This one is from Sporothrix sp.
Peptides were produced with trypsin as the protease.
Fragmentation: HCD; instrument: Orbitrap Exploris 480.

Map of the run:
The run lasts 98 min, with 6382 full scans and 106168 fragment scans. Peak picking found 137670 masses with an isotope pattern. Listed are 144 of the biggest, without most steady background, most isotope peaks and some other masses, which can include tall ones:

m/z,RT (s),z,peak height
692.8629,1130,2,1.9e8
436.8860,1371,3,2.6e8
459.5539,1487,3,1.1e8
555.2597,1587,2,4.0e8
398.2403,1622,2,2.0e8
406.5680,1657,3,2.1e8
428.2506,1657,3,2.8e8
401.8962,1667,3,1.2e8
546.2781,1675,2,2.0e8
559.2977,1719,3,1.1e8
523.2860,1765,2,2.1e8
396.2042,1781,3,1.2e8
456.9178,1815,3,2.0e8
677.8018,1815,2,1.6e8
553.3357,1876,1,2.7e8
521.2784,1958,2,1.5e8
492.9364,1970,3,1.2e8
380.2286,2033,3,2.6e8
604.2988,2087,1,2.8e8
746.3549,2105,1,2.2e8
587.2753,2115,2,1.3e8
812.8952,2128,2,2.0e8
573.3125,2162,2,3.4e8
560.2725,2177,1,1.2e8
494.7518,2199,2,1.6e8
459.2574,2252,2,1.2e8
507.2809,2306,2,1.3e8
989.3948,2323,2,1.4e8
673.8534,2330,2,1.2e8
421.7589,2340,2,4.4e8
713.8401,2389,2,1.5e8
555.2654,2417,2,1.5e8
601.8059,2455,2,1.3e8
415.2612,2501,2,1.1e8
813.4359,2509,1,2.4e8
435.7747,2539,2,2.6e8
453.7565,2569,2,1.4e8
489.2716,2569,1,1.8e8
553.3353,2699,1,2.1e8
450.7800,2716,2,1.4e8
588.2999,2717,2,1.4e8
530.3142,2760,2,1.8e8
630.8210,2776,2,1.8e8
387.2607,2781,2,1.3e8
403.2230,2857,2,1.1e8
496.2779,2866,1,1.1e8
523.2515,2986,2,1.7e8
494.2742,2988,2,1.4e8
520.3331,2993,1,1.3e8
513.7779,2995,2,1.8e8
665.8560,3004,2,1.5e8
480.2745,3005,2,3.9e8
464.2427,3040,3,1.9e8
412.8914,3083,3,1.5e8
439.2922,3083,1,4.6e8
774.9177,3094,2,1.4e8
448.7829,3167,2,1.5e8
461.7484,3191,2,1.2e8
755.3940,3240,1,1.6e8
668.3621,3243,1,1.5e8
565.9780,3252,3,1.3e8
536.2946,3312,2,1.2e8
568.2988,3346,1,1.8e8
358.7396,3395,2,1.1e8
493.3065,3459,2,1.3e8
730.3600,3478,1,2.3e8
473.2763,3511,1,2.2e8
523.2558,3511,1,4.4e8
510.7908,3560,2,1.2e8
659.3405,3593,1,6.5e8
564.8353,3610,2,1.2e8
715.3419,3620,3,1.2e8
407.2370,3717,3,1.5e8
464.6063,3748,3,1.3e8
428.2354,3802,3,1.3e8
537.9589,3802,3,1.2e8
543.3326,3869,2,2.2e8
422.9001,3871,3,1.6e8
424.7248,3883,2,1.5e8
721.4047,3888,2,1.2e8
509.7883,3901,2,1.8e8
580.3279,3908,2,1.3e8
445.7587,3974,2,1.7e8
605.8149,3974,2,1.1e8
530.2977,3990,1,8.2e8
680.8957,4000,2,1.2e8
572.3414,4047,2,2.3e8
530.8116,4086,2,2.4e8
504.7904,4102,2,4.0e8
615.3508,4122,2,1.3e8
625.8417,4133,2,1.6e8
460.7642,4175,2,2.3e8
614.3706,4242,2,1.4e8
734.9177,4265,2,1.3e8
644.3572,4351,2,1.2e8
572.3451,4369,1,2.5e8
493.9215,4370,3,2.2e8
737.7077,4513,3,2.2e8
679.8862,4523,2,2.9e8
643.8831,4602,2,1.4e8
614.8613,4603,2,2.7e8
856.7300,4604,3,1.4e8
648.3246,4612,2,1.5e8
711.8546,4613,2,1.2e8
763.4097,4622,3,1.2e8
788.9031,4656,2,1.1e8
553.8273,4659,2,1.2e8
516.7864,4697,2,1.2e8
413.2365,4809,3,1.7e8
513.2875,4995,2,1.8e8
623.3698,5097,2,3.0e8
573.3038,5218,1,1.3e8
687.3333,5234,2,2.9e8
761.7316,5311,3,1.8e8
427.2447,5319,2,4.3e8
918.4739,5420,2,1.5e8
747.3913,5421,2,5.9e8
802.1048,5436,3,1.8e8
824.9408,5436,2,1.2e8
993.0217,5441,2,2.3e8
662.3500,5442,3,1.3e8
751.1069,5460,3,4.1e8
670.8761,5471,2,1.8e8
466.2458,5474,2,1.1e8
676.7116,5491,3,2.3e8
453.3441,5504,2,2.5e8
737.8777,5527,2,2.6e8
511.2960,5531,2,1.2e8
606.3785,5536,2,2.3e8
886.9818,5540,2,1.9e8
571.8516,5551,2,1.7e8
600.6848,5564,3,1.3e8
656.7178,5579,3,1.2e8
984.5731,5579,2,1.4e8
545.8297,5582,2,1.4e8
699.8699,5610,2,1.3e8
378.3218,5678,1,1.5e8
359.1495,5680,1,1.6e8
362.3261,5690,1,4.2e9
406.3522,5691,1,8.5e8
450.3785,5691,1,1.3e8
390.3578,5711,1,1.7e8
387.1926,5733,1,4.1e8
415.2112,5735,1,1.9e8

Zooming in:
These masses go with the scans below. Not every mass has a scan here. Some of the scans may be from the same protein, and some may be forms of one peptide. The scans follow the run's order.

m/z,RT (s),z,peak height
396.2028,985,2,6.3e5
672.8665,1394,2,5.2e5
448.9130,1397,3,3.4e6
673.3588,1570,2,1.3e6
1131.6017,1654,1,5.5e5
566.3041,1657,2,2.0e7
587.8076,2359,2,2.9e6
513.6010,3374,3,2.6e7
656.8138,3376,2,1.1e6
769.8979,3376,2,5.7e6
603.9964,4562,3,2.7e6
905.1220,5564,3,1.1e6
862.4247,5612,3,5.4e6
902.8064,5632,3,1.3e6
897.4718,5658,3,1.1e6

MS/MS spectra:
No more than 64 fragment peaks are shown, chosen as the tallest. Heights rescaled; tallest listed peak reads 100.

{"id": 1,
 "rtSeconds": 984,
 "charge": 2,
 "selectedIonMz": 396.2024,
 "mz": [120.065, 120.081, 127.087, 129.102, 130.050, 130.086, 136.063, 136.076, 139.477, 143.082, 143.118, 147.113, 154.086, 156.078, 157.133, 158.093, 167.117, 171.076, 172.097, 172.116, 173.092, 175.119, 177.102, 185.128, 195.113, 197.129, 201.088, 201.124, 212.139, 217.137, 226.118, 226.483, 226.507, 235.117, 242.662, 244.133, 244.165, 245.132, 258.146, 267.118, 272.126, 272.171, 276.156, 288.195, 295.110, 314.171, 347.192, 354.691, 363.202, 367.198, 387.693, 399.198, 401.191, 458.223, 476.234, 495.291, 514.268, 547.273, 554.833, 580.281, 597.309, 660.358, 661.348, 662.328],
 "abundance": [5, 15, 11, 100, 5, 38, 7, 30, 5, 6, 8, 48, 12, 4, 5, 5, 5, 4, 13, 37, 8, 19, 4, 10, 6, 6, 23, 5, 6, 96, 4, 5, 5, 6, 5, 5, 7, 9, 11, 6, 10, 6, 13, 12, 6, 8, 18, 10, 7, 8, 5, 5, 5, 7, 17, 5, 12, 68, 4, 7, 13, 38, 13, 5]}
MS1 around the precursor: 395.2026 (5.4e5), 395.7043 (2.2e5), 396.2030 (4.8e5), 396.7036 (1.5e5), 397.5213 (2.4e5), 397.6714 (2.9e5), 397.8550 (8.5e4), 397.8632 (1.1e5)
Peak assignments: 129.102 (y_1-H2O) | 217.137 (a_2) | 547.273 (y_5) | 147.113 (y_1) | 130.086 (y_1-NH3) | 660.358 (y_6) | 201.088 (AE internal) | 347.192 (y_3) | 476.234 (y_4) | 276.156 (y_2) | 258.146 (y_2-H2O) | 185.128 (LA internal) | 272.126 (AEA internal) | 245.132 (b_2) | 173.092 (AE-CO internal) | 314.171 (LAE internal) | 458.223 (y_4-H2O) | 157.133 (LA-CO internal) | 387.693 (p-NH3 2+)
Match: MLAEAEK
Confidence in the match: very high
Lower-ranked matches: n/a
From: Hsp70 chaperone (SSA2, A0ABP0D5A6, Sporothrix epigloea)

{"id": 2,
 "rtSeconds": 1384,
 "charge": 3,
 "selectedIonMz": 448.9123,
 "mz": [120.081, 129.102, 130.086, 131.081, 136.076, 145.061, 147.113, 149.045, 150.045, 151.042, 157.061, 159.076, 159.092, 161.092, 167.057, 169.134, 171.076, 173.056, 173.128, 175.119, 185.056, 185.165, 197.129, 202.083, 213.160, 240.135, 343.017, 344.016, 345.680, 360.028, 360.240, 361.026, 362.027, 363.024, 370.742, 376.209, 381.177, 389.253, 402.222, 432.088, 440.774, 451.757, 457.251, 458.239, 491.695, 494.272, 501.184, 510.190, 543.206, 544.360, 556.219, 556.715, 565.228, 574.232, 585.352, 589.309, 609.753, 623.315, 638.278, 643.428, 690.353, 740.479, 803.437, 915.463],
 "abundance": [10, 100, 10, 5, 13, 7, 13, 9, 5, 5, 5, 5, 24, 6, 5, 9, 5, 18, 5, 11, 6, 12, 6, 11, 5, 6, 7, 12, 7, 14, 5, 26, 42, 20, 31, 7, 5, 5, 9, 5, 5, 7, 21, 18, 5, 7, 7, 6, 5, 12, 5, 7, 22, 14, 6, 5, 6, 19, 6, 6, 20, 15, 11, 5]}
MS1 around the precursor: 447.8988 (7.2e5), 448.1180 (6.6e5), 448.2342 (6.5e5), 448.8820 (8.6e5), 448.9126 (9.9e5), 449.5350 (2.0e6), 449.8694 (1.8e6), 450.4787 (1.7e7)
Peak assignments: 457.251 (y_4-H2O) | 690.353 (y_6) | 458.239 (y_4-NH3) | 175.119 (y_1) | 202.083 (b_2) | 803.437 (y_7) | 402.222 (y_7 2+) | 345.680 (y_6 2+) | 451.757 (y_8 2+) | 185.056 (b_2-NH3) | 589.309 (y_5) | 360.240 (y_3)
Match: SNQIVITNDKGR
Confidence in the match: very high
Lower-ranked matches: n/a
From: Hsp70 chaperone (SSA2, A0ABP0D5A6, Sporothrix epigloea)

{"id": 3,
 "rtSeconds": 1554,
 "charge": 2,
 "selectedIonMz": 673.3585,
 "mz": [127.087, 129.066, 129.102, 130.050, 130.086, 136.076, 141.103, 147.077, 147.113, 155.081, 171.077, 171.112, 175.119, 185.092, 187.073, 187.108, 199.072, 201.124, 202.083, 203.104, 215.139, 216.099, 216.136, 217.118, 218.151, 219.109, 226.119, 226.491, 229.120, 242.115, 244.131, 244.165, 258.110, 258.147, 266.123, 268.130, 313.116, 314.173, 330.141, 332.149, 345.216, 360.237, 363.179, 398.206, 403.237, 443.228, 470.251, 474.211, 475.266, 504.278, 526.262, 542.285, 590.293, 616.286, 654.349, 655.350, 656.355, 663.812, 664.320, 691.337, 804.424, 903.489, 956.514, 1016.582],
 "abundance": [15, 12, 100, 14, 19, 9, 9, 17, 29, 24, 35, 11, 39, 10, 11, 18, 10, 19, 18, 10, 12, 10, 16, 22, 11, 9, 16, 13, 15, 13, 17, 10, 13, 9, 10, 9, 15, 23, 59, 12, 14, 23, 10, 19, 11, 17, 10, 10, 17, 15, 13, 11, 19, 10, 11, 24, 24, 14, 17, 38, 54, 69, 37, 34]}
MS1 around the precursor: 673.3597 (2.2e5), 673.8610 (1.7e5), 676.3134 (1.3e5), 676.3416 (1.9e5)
Compared with scan 2, this peptide measures about 0.99 Da heavier. Shared peaks include scan 2's b_2, y_1 and y_3. Moved by the same mass: scan 2's y_5 to 590.293, y_6 to 691.337, y_7 to 804.424.
Peak assignments: 903.489 (y_8) | 330.141 (b_3) | 804.424 (y_7) | 175.119 (y_1) | 691.337 (y_6) | 1016.582 (y_9) | 360.237 (y_3) | 590.293 (y_5) | 202.083 (b_2) | 443.228 (b_4) | 475.266 (y_4) | 313.116 (b_3-NH3) | 542.285 (b_5)
Match: SNQIVITN(deam)DKGR
Confidence in the match: very high
Lower-ranked matches: n/a
From: Hsp70 chaperone (SSA2, A0ABP0D5A6, Sporothrix epigloea)

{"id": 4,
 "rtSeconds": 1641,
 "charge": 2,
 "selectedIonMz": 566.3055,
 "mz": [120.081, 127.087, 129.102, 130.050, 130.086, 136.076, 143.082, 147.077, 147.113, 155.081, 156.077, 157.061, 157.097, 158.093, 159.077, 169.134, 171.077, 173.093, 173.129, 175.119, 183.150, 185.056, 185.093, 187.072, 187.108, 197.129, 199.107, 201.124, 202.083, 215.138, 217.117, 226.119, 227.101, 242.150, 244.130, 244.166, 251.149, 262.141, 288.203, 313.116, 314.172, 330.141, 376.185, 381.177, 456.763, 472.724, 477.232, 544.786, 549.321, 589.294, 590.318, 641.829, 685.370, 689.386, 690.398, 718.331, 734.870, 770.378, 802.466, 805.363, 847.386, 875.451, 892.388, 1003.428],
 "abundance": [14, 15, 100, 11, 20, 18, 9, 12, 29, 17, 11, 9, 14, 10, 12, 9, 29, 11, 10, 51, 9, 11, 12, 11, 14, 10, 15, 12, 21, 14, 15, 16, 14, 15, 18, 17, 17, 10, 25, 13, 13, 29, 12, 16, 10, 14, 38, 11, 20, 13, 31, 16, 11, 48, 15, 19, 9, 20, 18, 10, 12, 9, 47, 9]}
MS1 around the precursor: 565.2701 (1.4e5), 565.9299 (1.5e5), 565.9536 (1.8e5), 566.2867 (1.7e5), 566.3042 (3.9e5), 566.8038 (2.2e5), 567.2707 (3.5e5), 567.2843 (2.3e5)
Against scan 2, this peptide measures about 213.12 Da lighter. Shared peaks include scan 2's b_2. Shifted by that mass: scan 2's y_5 to 376.185 (y_3 here), y_6 to 477.232 (y_4 here), y_7 to 590.318 (y_5 here).
Peak assignments: 129.102 (y_1-H2O) | 689.386 (y_6) | 477.232 (y_4) | 590.318 (y_5) | 147.113 (y_1) | 330.141 (b_3) | 202.083 (b_2) | 130.086 (y_1-NH3) | 244.130 (y_2-H2O) | 802.466 (y_7) | 313.116 (b_3-NH3) | 376.185 (y_3) | 185.056 (b_2-NH3) | 456.763 (y_8-H2O 2+) | 262.141 (y_2)
Match: SNQIVITNDK
Confidence in the match: very high
Lower-ranked matches: n/a
From: Hsp70 chaperone (SSA2, A0ABP0D5A6, Sporothrix epigloea)

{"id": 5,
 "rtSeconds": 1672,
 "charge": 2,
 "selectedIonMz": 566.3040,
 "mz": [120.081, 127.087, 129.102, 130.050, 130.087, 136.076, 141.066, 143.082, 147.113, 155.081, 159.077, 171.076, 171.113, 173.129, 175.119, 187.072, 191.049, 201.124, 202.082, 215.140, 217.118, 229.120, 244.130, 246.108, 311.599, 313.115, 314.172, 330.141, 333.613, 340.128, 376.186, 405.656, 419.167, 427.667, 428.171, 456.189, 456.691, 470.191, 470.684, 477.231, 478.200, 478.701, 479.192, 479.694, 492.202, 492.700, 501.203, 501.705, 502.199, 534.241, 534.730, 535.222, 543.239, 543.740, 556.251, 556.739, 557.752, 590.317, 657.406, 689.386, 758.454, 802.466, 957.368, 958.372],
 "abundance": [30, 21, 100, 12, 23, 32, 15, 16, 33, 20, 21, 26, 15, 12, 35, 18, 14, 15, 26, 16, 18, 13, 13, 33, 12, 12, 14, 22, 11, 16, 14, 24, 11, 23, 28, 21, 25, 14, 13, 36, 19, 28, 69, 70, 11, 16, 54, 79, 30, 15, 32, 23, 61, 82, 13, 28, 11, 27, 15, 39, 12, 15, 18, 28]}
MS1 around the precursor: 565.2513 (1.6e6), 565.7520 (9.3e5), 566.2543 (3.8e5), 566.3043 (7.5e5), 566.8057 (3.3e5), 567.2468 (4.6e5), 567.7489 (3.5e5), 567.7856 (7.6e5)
Same precursor as scan 4. Shared peaks include that scan's b_2, b_3, y_1, y_3, y_4, y_5, y_6 and y_7.
Peak assignments: 129.102 (y_1-H2O) | 689.386 (y_6) | 477.231 (y_4) | 147.113 (y_1) | 590.317 (y_5) | 202.082 (b_2) | 130.087 (y_1-NH3) | 330.141 (b_3) | 802.466 (y_7) | 376.186 (y_3) | 244.130 (y_2-H2O) | 313.115 (b_3-NH3)
Match: SNQIVITNDK
Confidence in the match: very high
Lower-ranked matches: n/a
From: Hsp70 chaperone (SSA2, A0ABP0D5A6, Sporothrix epigloea)

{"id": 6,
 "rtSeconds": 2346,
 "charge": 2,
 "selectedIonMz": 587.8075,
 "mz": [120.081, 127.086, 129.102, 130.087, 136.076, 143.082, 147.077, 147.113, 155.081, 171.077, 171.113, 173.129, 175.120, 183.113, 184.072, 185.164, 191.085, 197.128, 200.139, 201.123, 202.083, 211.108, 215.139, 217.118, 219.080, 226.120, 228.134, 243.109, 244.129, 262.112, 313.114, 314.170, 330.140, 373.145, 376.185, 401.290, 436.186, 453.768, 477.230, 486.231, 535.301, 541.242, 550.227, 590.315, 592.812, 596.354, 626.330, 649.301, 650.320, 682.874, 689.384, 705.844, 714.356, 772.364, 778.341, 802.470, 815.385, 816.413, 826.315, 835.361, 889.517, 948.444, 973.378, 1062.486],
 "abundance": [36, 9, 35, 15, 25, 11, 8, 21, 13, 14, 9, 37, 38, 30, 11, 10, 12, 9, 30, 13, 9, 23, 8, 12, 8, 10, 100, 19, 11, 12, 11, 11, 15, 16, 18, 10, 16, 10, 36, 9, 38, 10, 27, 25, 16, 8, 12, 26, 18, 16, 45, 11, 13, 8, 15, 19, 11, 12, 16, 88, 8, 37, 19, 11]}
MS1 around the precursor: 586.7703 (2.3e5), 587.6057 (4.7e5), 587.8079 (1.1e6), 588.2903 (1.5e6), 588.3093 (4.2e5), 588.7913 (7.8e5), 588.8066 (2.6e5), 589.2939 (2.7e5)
Peak assignments: 689.384 (y_6) | 477.230 (y_4) | 129.102 (y_1-H2O) | 590.315 (y_5) | 147.113 (y_1) | 802.470 (y_7) | 376.185 (y_3) | 373.145 (b_3) | 130.087 (y_1-NH3) | 244.129 (y_2-H2O) | 486.231 (b_4)
Match: (carb)-SNQIVITNDK
Confidence in the match: low
Lower-ranked matches: n/a
From: Hsp70 chaperone (SSA2, A0ABP0D5A6, Sporothrix epigloea), if the peptide is right

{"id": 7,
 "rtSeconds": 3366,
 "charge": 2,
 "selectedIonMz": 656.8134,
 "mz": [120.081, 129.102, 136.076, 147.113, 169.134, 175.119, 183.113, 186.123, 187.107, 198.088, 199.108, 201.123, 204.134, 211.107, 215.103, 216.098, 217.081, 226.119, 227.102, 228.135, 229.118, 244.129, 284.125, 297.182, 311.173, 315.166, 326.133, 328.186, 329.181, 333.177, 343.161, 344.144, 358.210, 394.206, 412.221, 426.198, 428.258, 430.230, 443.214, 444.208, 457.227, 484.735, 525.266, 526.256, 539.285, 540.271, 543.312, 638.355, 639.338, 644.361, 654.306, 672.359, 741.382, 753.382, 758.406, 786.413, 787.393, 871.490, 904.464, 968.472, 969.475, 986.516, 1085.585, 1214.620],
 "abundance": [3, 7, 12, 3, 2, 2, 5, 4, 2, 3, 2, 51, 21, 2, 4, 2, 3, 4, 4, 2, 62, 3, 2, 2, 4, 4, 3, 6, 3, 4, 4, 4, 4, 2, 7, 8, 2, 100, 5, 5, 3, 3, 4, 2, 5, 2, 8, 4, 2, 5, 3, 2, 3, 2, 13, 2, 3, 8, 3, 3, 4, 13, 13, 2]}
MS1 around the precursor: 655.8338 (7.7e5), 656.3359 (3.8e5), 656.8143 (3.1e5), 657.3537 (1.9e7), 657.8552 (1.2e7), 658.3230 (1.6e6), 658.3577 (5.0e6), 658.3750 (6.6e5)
Peak assignments: 136.076 (Y immonium) | 129.102 (y_1-H2O) | 358.210 (y_3) | 244.129 (y_2-NH3) | 217.081 (b_2) | 120.081 (F immonium) | 147.113 (y_1) | 540.271 (y_9-NH3 2+) | 786.413 (y_7) | 672.359 (y_6)
Match: TDYFNGKEPNK
Confidence in the match: low
Lower-ranked matches: n/a
From: Hsp70 chaperone (SSA2, A0ABP0D5A6, Sporothrix epigloea), if the peptide is right

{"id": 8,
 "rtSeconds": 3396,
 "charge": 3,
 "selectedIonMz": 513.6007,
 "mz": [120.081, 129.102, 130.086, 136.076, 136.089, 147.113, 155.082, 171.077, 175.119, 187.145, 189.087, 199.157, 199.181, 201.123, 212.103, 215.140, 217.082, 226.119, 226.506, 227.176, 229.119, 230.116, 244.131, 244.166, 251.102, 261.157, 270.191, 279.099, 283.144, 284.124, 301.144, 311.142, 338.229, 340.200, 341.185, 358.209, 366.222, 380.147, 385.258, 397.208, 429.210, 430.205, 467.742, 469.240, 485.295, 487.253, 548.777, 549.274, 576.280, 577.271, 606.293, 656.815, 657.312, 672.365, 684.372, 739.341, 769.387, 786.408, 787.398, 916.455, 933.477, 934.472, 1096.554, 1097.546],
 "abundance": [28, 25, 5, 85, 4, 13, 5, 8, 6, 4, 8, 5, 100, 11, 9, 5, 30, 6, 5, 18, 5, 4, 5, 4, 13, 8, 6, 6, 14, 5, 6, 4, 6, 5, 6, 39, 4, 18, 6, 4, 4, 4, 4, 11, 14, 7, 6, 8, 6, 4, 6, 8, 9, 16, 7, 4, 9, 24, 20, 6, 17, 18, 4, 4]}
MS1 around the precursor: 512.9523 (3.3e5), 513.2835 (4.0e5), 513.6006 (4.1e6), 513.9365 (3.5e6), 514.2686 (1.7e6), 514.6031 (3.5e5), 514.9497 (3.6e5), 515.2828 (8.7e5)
Peak assignments: 199.181 (a_2) | 136.076 (Y immonium) | 358.209 (y_3) | 217.082 (TD internal) | 120.081 (F immonium) | 129.102 (y_1-H2O) | 786.408 (y_7) | 380.147 (TDY internal) | 227.176 (b_2) | 933.477 (y_8) | 672.365 (y_6) | 283.144 (YF-CO internal) | 147.113 (y_1) | 251.102 (DY-CO internal) | 469.240 (y_4-H2O) | 769.387 (y_7-NH3) | 657.312 (y_11 2+ 13C) | 212.103 (PN internal) | 189.087 (TD-CO internal) | 549.274 (y_9 2+ 13C) | 656.815 (y_11 2+) | 261.157 (y_2) | 487.253 (y_4) | 279.099 (DY internal) | 606.293 (y_10 2+) | 548.777 (y_9 2+) | 341.185 (y_3-NH3) | 916.455 (y_8-NH3) | 130.086 (y_1-NH3) | 215.140 (IT internal) | 244.131 (y_4 2+) | 340.200 (y_3-H2O) | 429.210 (NGKE internal) | 1096.554 (y_9) | 311.142 (YF internal) | 187.145 (IT-CO internal)
Match: LITDYFNGKEPNK
Confidence in the match: very high
Lower-ranked matches: n/a
From: Hsp70 chaperone (SSA2, A0ABP0D5A6, Sporothrix epigloea)

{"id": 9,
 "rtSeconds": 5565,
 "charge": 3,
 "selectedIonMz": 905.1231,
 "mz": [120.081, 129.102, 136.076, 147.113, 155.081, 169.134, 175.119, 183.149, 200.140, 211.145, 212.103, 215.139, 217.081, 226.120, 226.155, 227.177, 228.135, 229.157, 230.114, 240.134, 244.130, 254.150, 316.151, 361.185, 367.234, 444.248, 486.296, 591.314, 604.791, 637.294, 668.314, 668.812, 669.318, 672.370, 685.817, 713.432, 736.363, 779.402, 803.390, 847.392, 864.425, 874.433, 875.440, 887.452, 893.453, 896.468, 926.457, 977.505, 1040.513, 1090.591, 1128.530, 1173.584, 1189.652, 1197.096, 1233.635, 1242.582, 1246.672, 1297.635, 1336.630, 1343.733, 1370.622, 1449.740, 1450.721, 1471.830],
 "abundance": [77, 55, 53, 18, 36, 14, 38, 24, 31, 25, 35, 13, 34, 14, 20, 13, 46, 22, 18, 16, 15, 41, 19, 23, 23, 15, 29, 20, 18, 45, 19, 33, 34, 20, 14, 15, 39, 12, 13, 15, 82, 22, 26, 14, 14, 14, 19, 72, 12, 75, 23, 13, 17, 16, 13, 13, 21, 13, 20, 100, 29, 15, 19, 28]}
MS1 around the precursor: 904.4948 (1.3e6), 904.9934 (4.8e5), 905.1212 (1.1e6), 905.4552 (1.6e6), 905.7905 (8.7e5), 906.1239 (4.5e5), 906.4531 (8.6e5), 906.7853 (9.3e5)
Peak assignments: 1343.733 (y_12) | 864.425 (y_7) | 120.081 (F immonium) | 1090.591 (y_9) | 977.505 (y_8) | 228.135 (QV internal) | 637.294 (y_5) | 254.150 (PGV internal) | 736.363 (y_6) | 175.119 (y_1) | 155.081 (PG internal) | 217.081 (SE internal) | 200.140 (QV-CO internal) | 1370.622 (b_12) | 1128.530 (b_10) | 367.234 (PGVL internal) | 361.185 (y_3) | 1246.672 (y_11) | 591.314 (b_5) | 672.370 (y_12 2+) | 926.457 (b_8) | 316.151 (SEV internal) | 1189.652 (y_10) | 1197.096 (b_22-NH3 2+) | 847.392 (y_7-NH3) | 444.248 (b_4) | 226.120 (QP internal) | 685.817 (b_12 2+) | 227.177 (LI internal) | 803.390 (b_15-H2O 2+) | 779.402 (b_7)
Match: KSEVFSTFSDNQPGVLIQVFEGER
Confidence in the match: very high
Lower-ranked matches: n/a
From: Hsp70 chaperone (SSA2, A0ABP0D5A6, Sporothrix epigloea)

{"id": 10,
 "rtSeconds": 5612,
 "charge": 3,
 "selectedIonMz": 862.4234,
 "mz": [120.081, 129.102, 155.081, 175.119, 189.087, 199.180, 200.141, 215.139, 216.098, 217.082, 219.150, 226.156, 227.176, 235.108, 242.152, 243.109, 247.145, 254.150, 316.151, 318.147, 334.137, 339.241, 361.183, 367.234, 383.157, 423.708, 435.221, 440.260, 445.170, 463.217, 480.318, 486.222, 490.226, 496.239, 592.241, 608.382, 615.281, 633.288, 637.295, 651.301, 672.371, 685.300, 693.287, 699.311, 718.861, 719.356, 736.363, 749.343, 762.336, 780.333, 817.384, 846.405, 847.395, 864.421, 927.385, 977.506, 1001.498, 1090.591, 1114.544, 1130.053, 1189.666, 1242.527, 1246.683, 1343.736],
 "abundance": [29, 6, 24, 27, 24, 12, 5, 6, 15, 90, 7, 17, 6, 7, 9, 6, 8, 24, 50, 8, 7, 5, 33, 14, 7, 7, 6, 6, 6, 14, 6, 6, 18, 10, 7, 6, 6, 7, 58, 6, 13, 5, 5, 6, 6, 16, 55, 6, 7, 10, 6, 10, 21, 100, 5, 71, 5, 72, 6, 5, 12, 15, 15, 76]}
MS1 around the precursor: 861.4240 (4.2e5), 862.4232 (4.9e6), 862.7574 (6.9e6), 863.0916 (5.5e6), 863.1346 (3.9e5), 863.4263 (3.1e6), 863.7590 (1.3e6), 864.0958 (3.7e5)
Compared with scan 9, this peptide measures about 128.10 Da lighter. Shared peaks include scan 9's y_6, y_7, y_8, y_9, y_10, y_11, y_12 and y_12 2+. Moved by the same mass: that scan's b_4 to 316.151 (b_3 here), b_5 to 463.217 (b_4 here), b_7 to 651.301 (b_6 here), b_12 to 1242.527 (b_11 here).
Peak assignments: 864.421 (y_7) | 217.082 (b_2) | 1343.736 (y_12) | 1090.591 (y_9) | 977.506 (y_8) | 637.295 (y_5) | 736.363 (y_6) | 316.151 (b_3) | 361.183 (y_3) | 120.081 (F immonium) | 175.119 (y_1) | 254.150 (PGV internal) | 155.081 (PG internal) | 189.087 (a_2) | 847.395 (y_7-NH3) | 490.226 (y_4) | 1246.683 (y_11) | 1242.527 (b_11) | 367.234 (PGVL internal) | 463.217 (b_4) | 672.371 (y_12 2+) | 199.180 (LI-CO internal) | 1189.666 (y_10) | 846.405 (y_7-H2O) | 242.152 (IQ internal) | 247.145 (VF internal) | 633.288 (b_6-H2O) | 219.150 (VF-CO internal) | 423.708 (y_7-H2O 2+) | 235.108 (FS internal) | 480.318 (PGVLI internal) | 435.221 (a_4) | 445.170 (SDNQ internal) | 227.176 (LI internal) | 243.109 (NQ internal) | 651.301 (b_6)
Match: SEVFSTFSDNQPGVLIQVFEGER
Confidence in the match: very high
Lower-ranked matches: n/a
From: Hsp70 chaperone (SSA2, A0ABP0D5A6, Sporothrix epigloea)

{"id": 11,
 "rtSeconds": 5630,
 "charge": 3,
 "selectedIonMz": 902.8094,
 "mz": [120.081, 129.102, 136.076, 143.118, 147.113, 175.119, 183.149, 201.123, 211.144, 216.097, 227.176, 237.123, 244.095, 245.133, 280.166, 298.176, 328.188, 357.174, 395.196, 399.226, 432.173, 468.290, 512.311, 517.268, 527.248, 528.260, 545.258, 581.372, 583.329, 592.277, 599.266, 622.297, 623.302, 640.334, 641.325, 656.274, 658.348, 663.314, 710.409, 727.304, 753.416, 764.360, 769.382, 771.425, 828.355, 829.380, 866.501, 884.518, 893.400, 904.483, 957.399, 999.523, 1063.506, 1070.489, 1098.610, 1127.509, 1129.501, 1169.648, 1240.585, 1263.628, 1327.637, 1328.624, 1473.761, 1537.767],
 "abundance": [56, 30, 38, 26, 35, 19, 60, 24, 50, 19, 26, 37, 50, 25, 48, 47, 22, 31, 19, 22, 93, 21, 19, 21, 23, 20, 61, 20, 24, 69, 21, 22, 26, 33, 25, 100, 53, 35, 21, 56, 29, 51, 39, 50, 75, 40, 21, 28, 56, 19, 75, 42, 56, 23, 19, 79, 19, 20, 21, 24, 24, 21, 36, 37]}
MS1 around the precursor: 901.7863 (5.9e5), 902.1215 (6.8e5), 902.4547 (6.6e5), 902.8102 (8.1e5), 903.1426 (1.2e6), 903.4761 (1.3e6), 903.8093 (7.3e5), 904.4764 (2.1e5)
Peak assignments: 656.274 (y_6) | 432.173 (b_4) | 1127.509 (y_11) | 957.399 (y_9) | 828.355 (y_8) | 592.277 (y_6-CH4SO) | 545.258 (b_5) | 183.149 (PL-CO internal) | 1063.506 (y_11-CH4SO) | 727.304 (y_7) | 893.400 (y_9-CH4SO) | 658.348 (b_6) | 764.360 (y_8-CH4SO) | 211.144 (PL internal) | 244.095 (NE internal) | 771.425 (b_7) | 280.166 (PLS-H2O internal) | 298.176 (PLS internal) | 999.523 (b_9) | 769.382 (y_15 2+) | 1537.767 (y_15) | 1473.761 (y_15-CH4SO) | 147.113 (y_1) | 663.314 (y_7-CH4SO) | 640.334 (b_6-H2O) | 357.174 (NEI internal) | 129.102 (y_1-H2O) | 753.416 (b_7-H2O) | 884.518 (b_8) | 227.176 (IL internal) | 641.325 (b_6-NH3) | 1327.637 (y_13) | 201.123 (LS internal) | 1263.628 (y_13-CH4SO) | 527.248 (b_5-H2O) | 1070.489 (y_10) | 399.226 (LDVA internal) | 328.188 (LDV internal) | 866.501 (b_8-H2O) | 1240.585 (y_12) | 1169.648 (b_11) | 216.097 (TN internal) | 1098.610 (b_10) | 395.196 (y_3)
Match: STNEILLLDVAPLSLGIETAGGM(ox)M(ox)TK
Confidence in the match: high
Lower-ranked matches: n/a
From: Hsp70 chaperone (SSA2, A0ABP0D5A6, Sporothrix epigloea)

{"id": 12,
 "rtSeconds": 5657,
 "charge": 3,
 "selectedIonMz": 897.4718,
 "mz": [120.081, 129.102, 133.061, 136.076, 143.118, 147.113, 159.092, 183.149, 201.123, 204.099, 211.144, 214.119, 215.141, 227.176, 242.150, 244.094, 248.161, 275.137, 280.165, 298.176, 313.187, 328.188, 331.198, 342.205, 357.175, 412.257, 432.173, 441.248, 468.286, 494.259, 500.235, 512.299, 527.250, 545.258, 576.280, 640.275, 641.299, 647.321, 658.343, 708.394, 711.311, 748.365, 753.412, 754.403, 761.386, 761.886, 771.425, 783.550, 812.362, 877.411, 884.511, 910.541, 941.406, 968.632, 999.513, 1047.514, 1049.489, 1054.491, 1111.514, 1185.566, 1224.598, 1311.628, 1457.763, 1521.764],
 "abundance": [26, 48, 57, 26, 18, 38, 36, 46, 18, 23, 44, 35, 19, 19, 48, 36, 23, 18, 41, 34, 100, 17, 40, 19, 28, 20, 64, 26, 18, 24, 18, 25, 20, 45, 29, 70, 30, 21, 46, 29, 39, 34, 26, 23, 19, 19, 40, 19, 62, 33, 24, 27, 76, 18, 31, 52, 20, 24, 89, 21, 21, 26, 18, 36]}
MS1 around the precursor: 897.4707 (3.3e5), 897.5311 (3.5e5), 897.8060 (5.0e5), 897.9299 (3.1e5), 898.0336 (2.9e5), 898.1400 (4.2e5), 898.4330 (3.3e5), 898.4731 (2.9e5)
Relative to scan 11, the neutral mass is about 16.01 Da lighter. The peaks in common include that scan's b_4, b_5, b_6, b_7, b_8 and y_1. Moved by the same mass: scan 11's y_6 to 640.275, y_9 to 941.406, y_10 to 1054.491, y_11 to 1111.514, y_12 to 1224.598.
Peak assignments: 1111.514 (y_11) | 941.406 (y_9) | 640.275 (y_6) | 432.173 (b_4) | 812.362 (y_8) | 1047.514 (y_11-CH4SO) | 129.102 (y_1-H2O) | 658.343 (b_6) | 545.258 (b_5) | 280.165 (PLS-H2O internal) | 771.425 (b_7) | 711.311 (y_7) | 147.113 (y_1) | 1521.764 (y_15) | 748.365 (y_8-CH4SO) | 298.176 (PLS internal) | 877.411 (y_9-CH4SO) | 576.280 (y_6-CH4SO) | 357.175 (NEI internal) | 1311.628 (y_13) | 753.412 (b_7-H2O) | 884.511 (b_8) | 1054.491 (y_10) | 248.161 (y_2) | 754.403 (b_7-NH3) | 1224.598 (y_12) | 647.321 (y_7-CH4SO) | 527.250 (b_5-H2O) | 761.886 (y_15 2+ 13C) | 342.205 (LLD internal) | 761.386 (y_15 2+) | 1457.763 (y_15-CH4SO) | 275.137 (a_3) | 328.188 (LDV internal)
Match: STNEILLLDVAPLSLGIETAGGM(ox)MTK
Confidence in the match: low
Lower-ranked matches: STNEILLLDVAPLSLGIETAGGMM(ox)TK - low
Too few site-determining ions to place the modification firmly.
From: Hsp70 chaperone (SSA2, A0ABP0D5A6, Sporothrix epigloea)

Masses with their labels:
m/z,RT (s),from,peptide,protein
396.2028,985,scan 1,MLAEAEK,SSA2
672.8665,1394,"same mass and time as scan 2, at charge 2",SNQIVITNDKGR,SSA2
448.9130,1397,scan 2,SNQIVITNDKGR,SSA2
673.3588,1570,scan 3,SNQIVITN(deam)DKGR,SSA2
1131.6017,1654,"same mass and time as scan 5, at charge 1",SNQIVITNDK,SSA2
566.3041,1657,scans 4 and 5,SNQIVITNDK,SSA2
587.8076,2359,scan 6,(carb)-SNQIVITNDK (only a guess),"SSA2, if the peptide is right"
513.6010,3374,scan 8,LITDYFNGKEPNK,SSA2
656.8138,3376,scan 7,TDYFNGKEPNK (only a guess),"SSA2, if the peptide is right"
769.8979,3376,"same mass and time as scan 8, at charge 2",LITDYFNGKEPNK,SSA2
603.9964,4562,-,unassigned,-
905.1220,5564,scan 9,KSEVFSTFSDNQPGVLIQVFEGER,SSA2
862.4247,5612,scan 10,SEVFSTFSDNQPGVLIQVFEGER,SSA2
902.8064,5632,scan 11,STNEILLLDVAPLSLGIETAGGM(ox)M(ox)TK,SSA2
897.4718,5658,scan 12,STNEILLLDVAPLSLGIETAGGM(ox)MTK (site uncertain),SSA2

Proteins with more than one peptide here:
- Scans 1, 2, 3, 4, 5, 8, 9, 10, 11 and 12: 7 peptides of Hsp70 chaperone (SSA2, A0ABP0D5A6, Sporothrix epigloea). These scans cover residues 347-359, 386-411, 423-446, 497-508 and 517-523 of its 646 residues. Scans 6 and 7 may belong here too.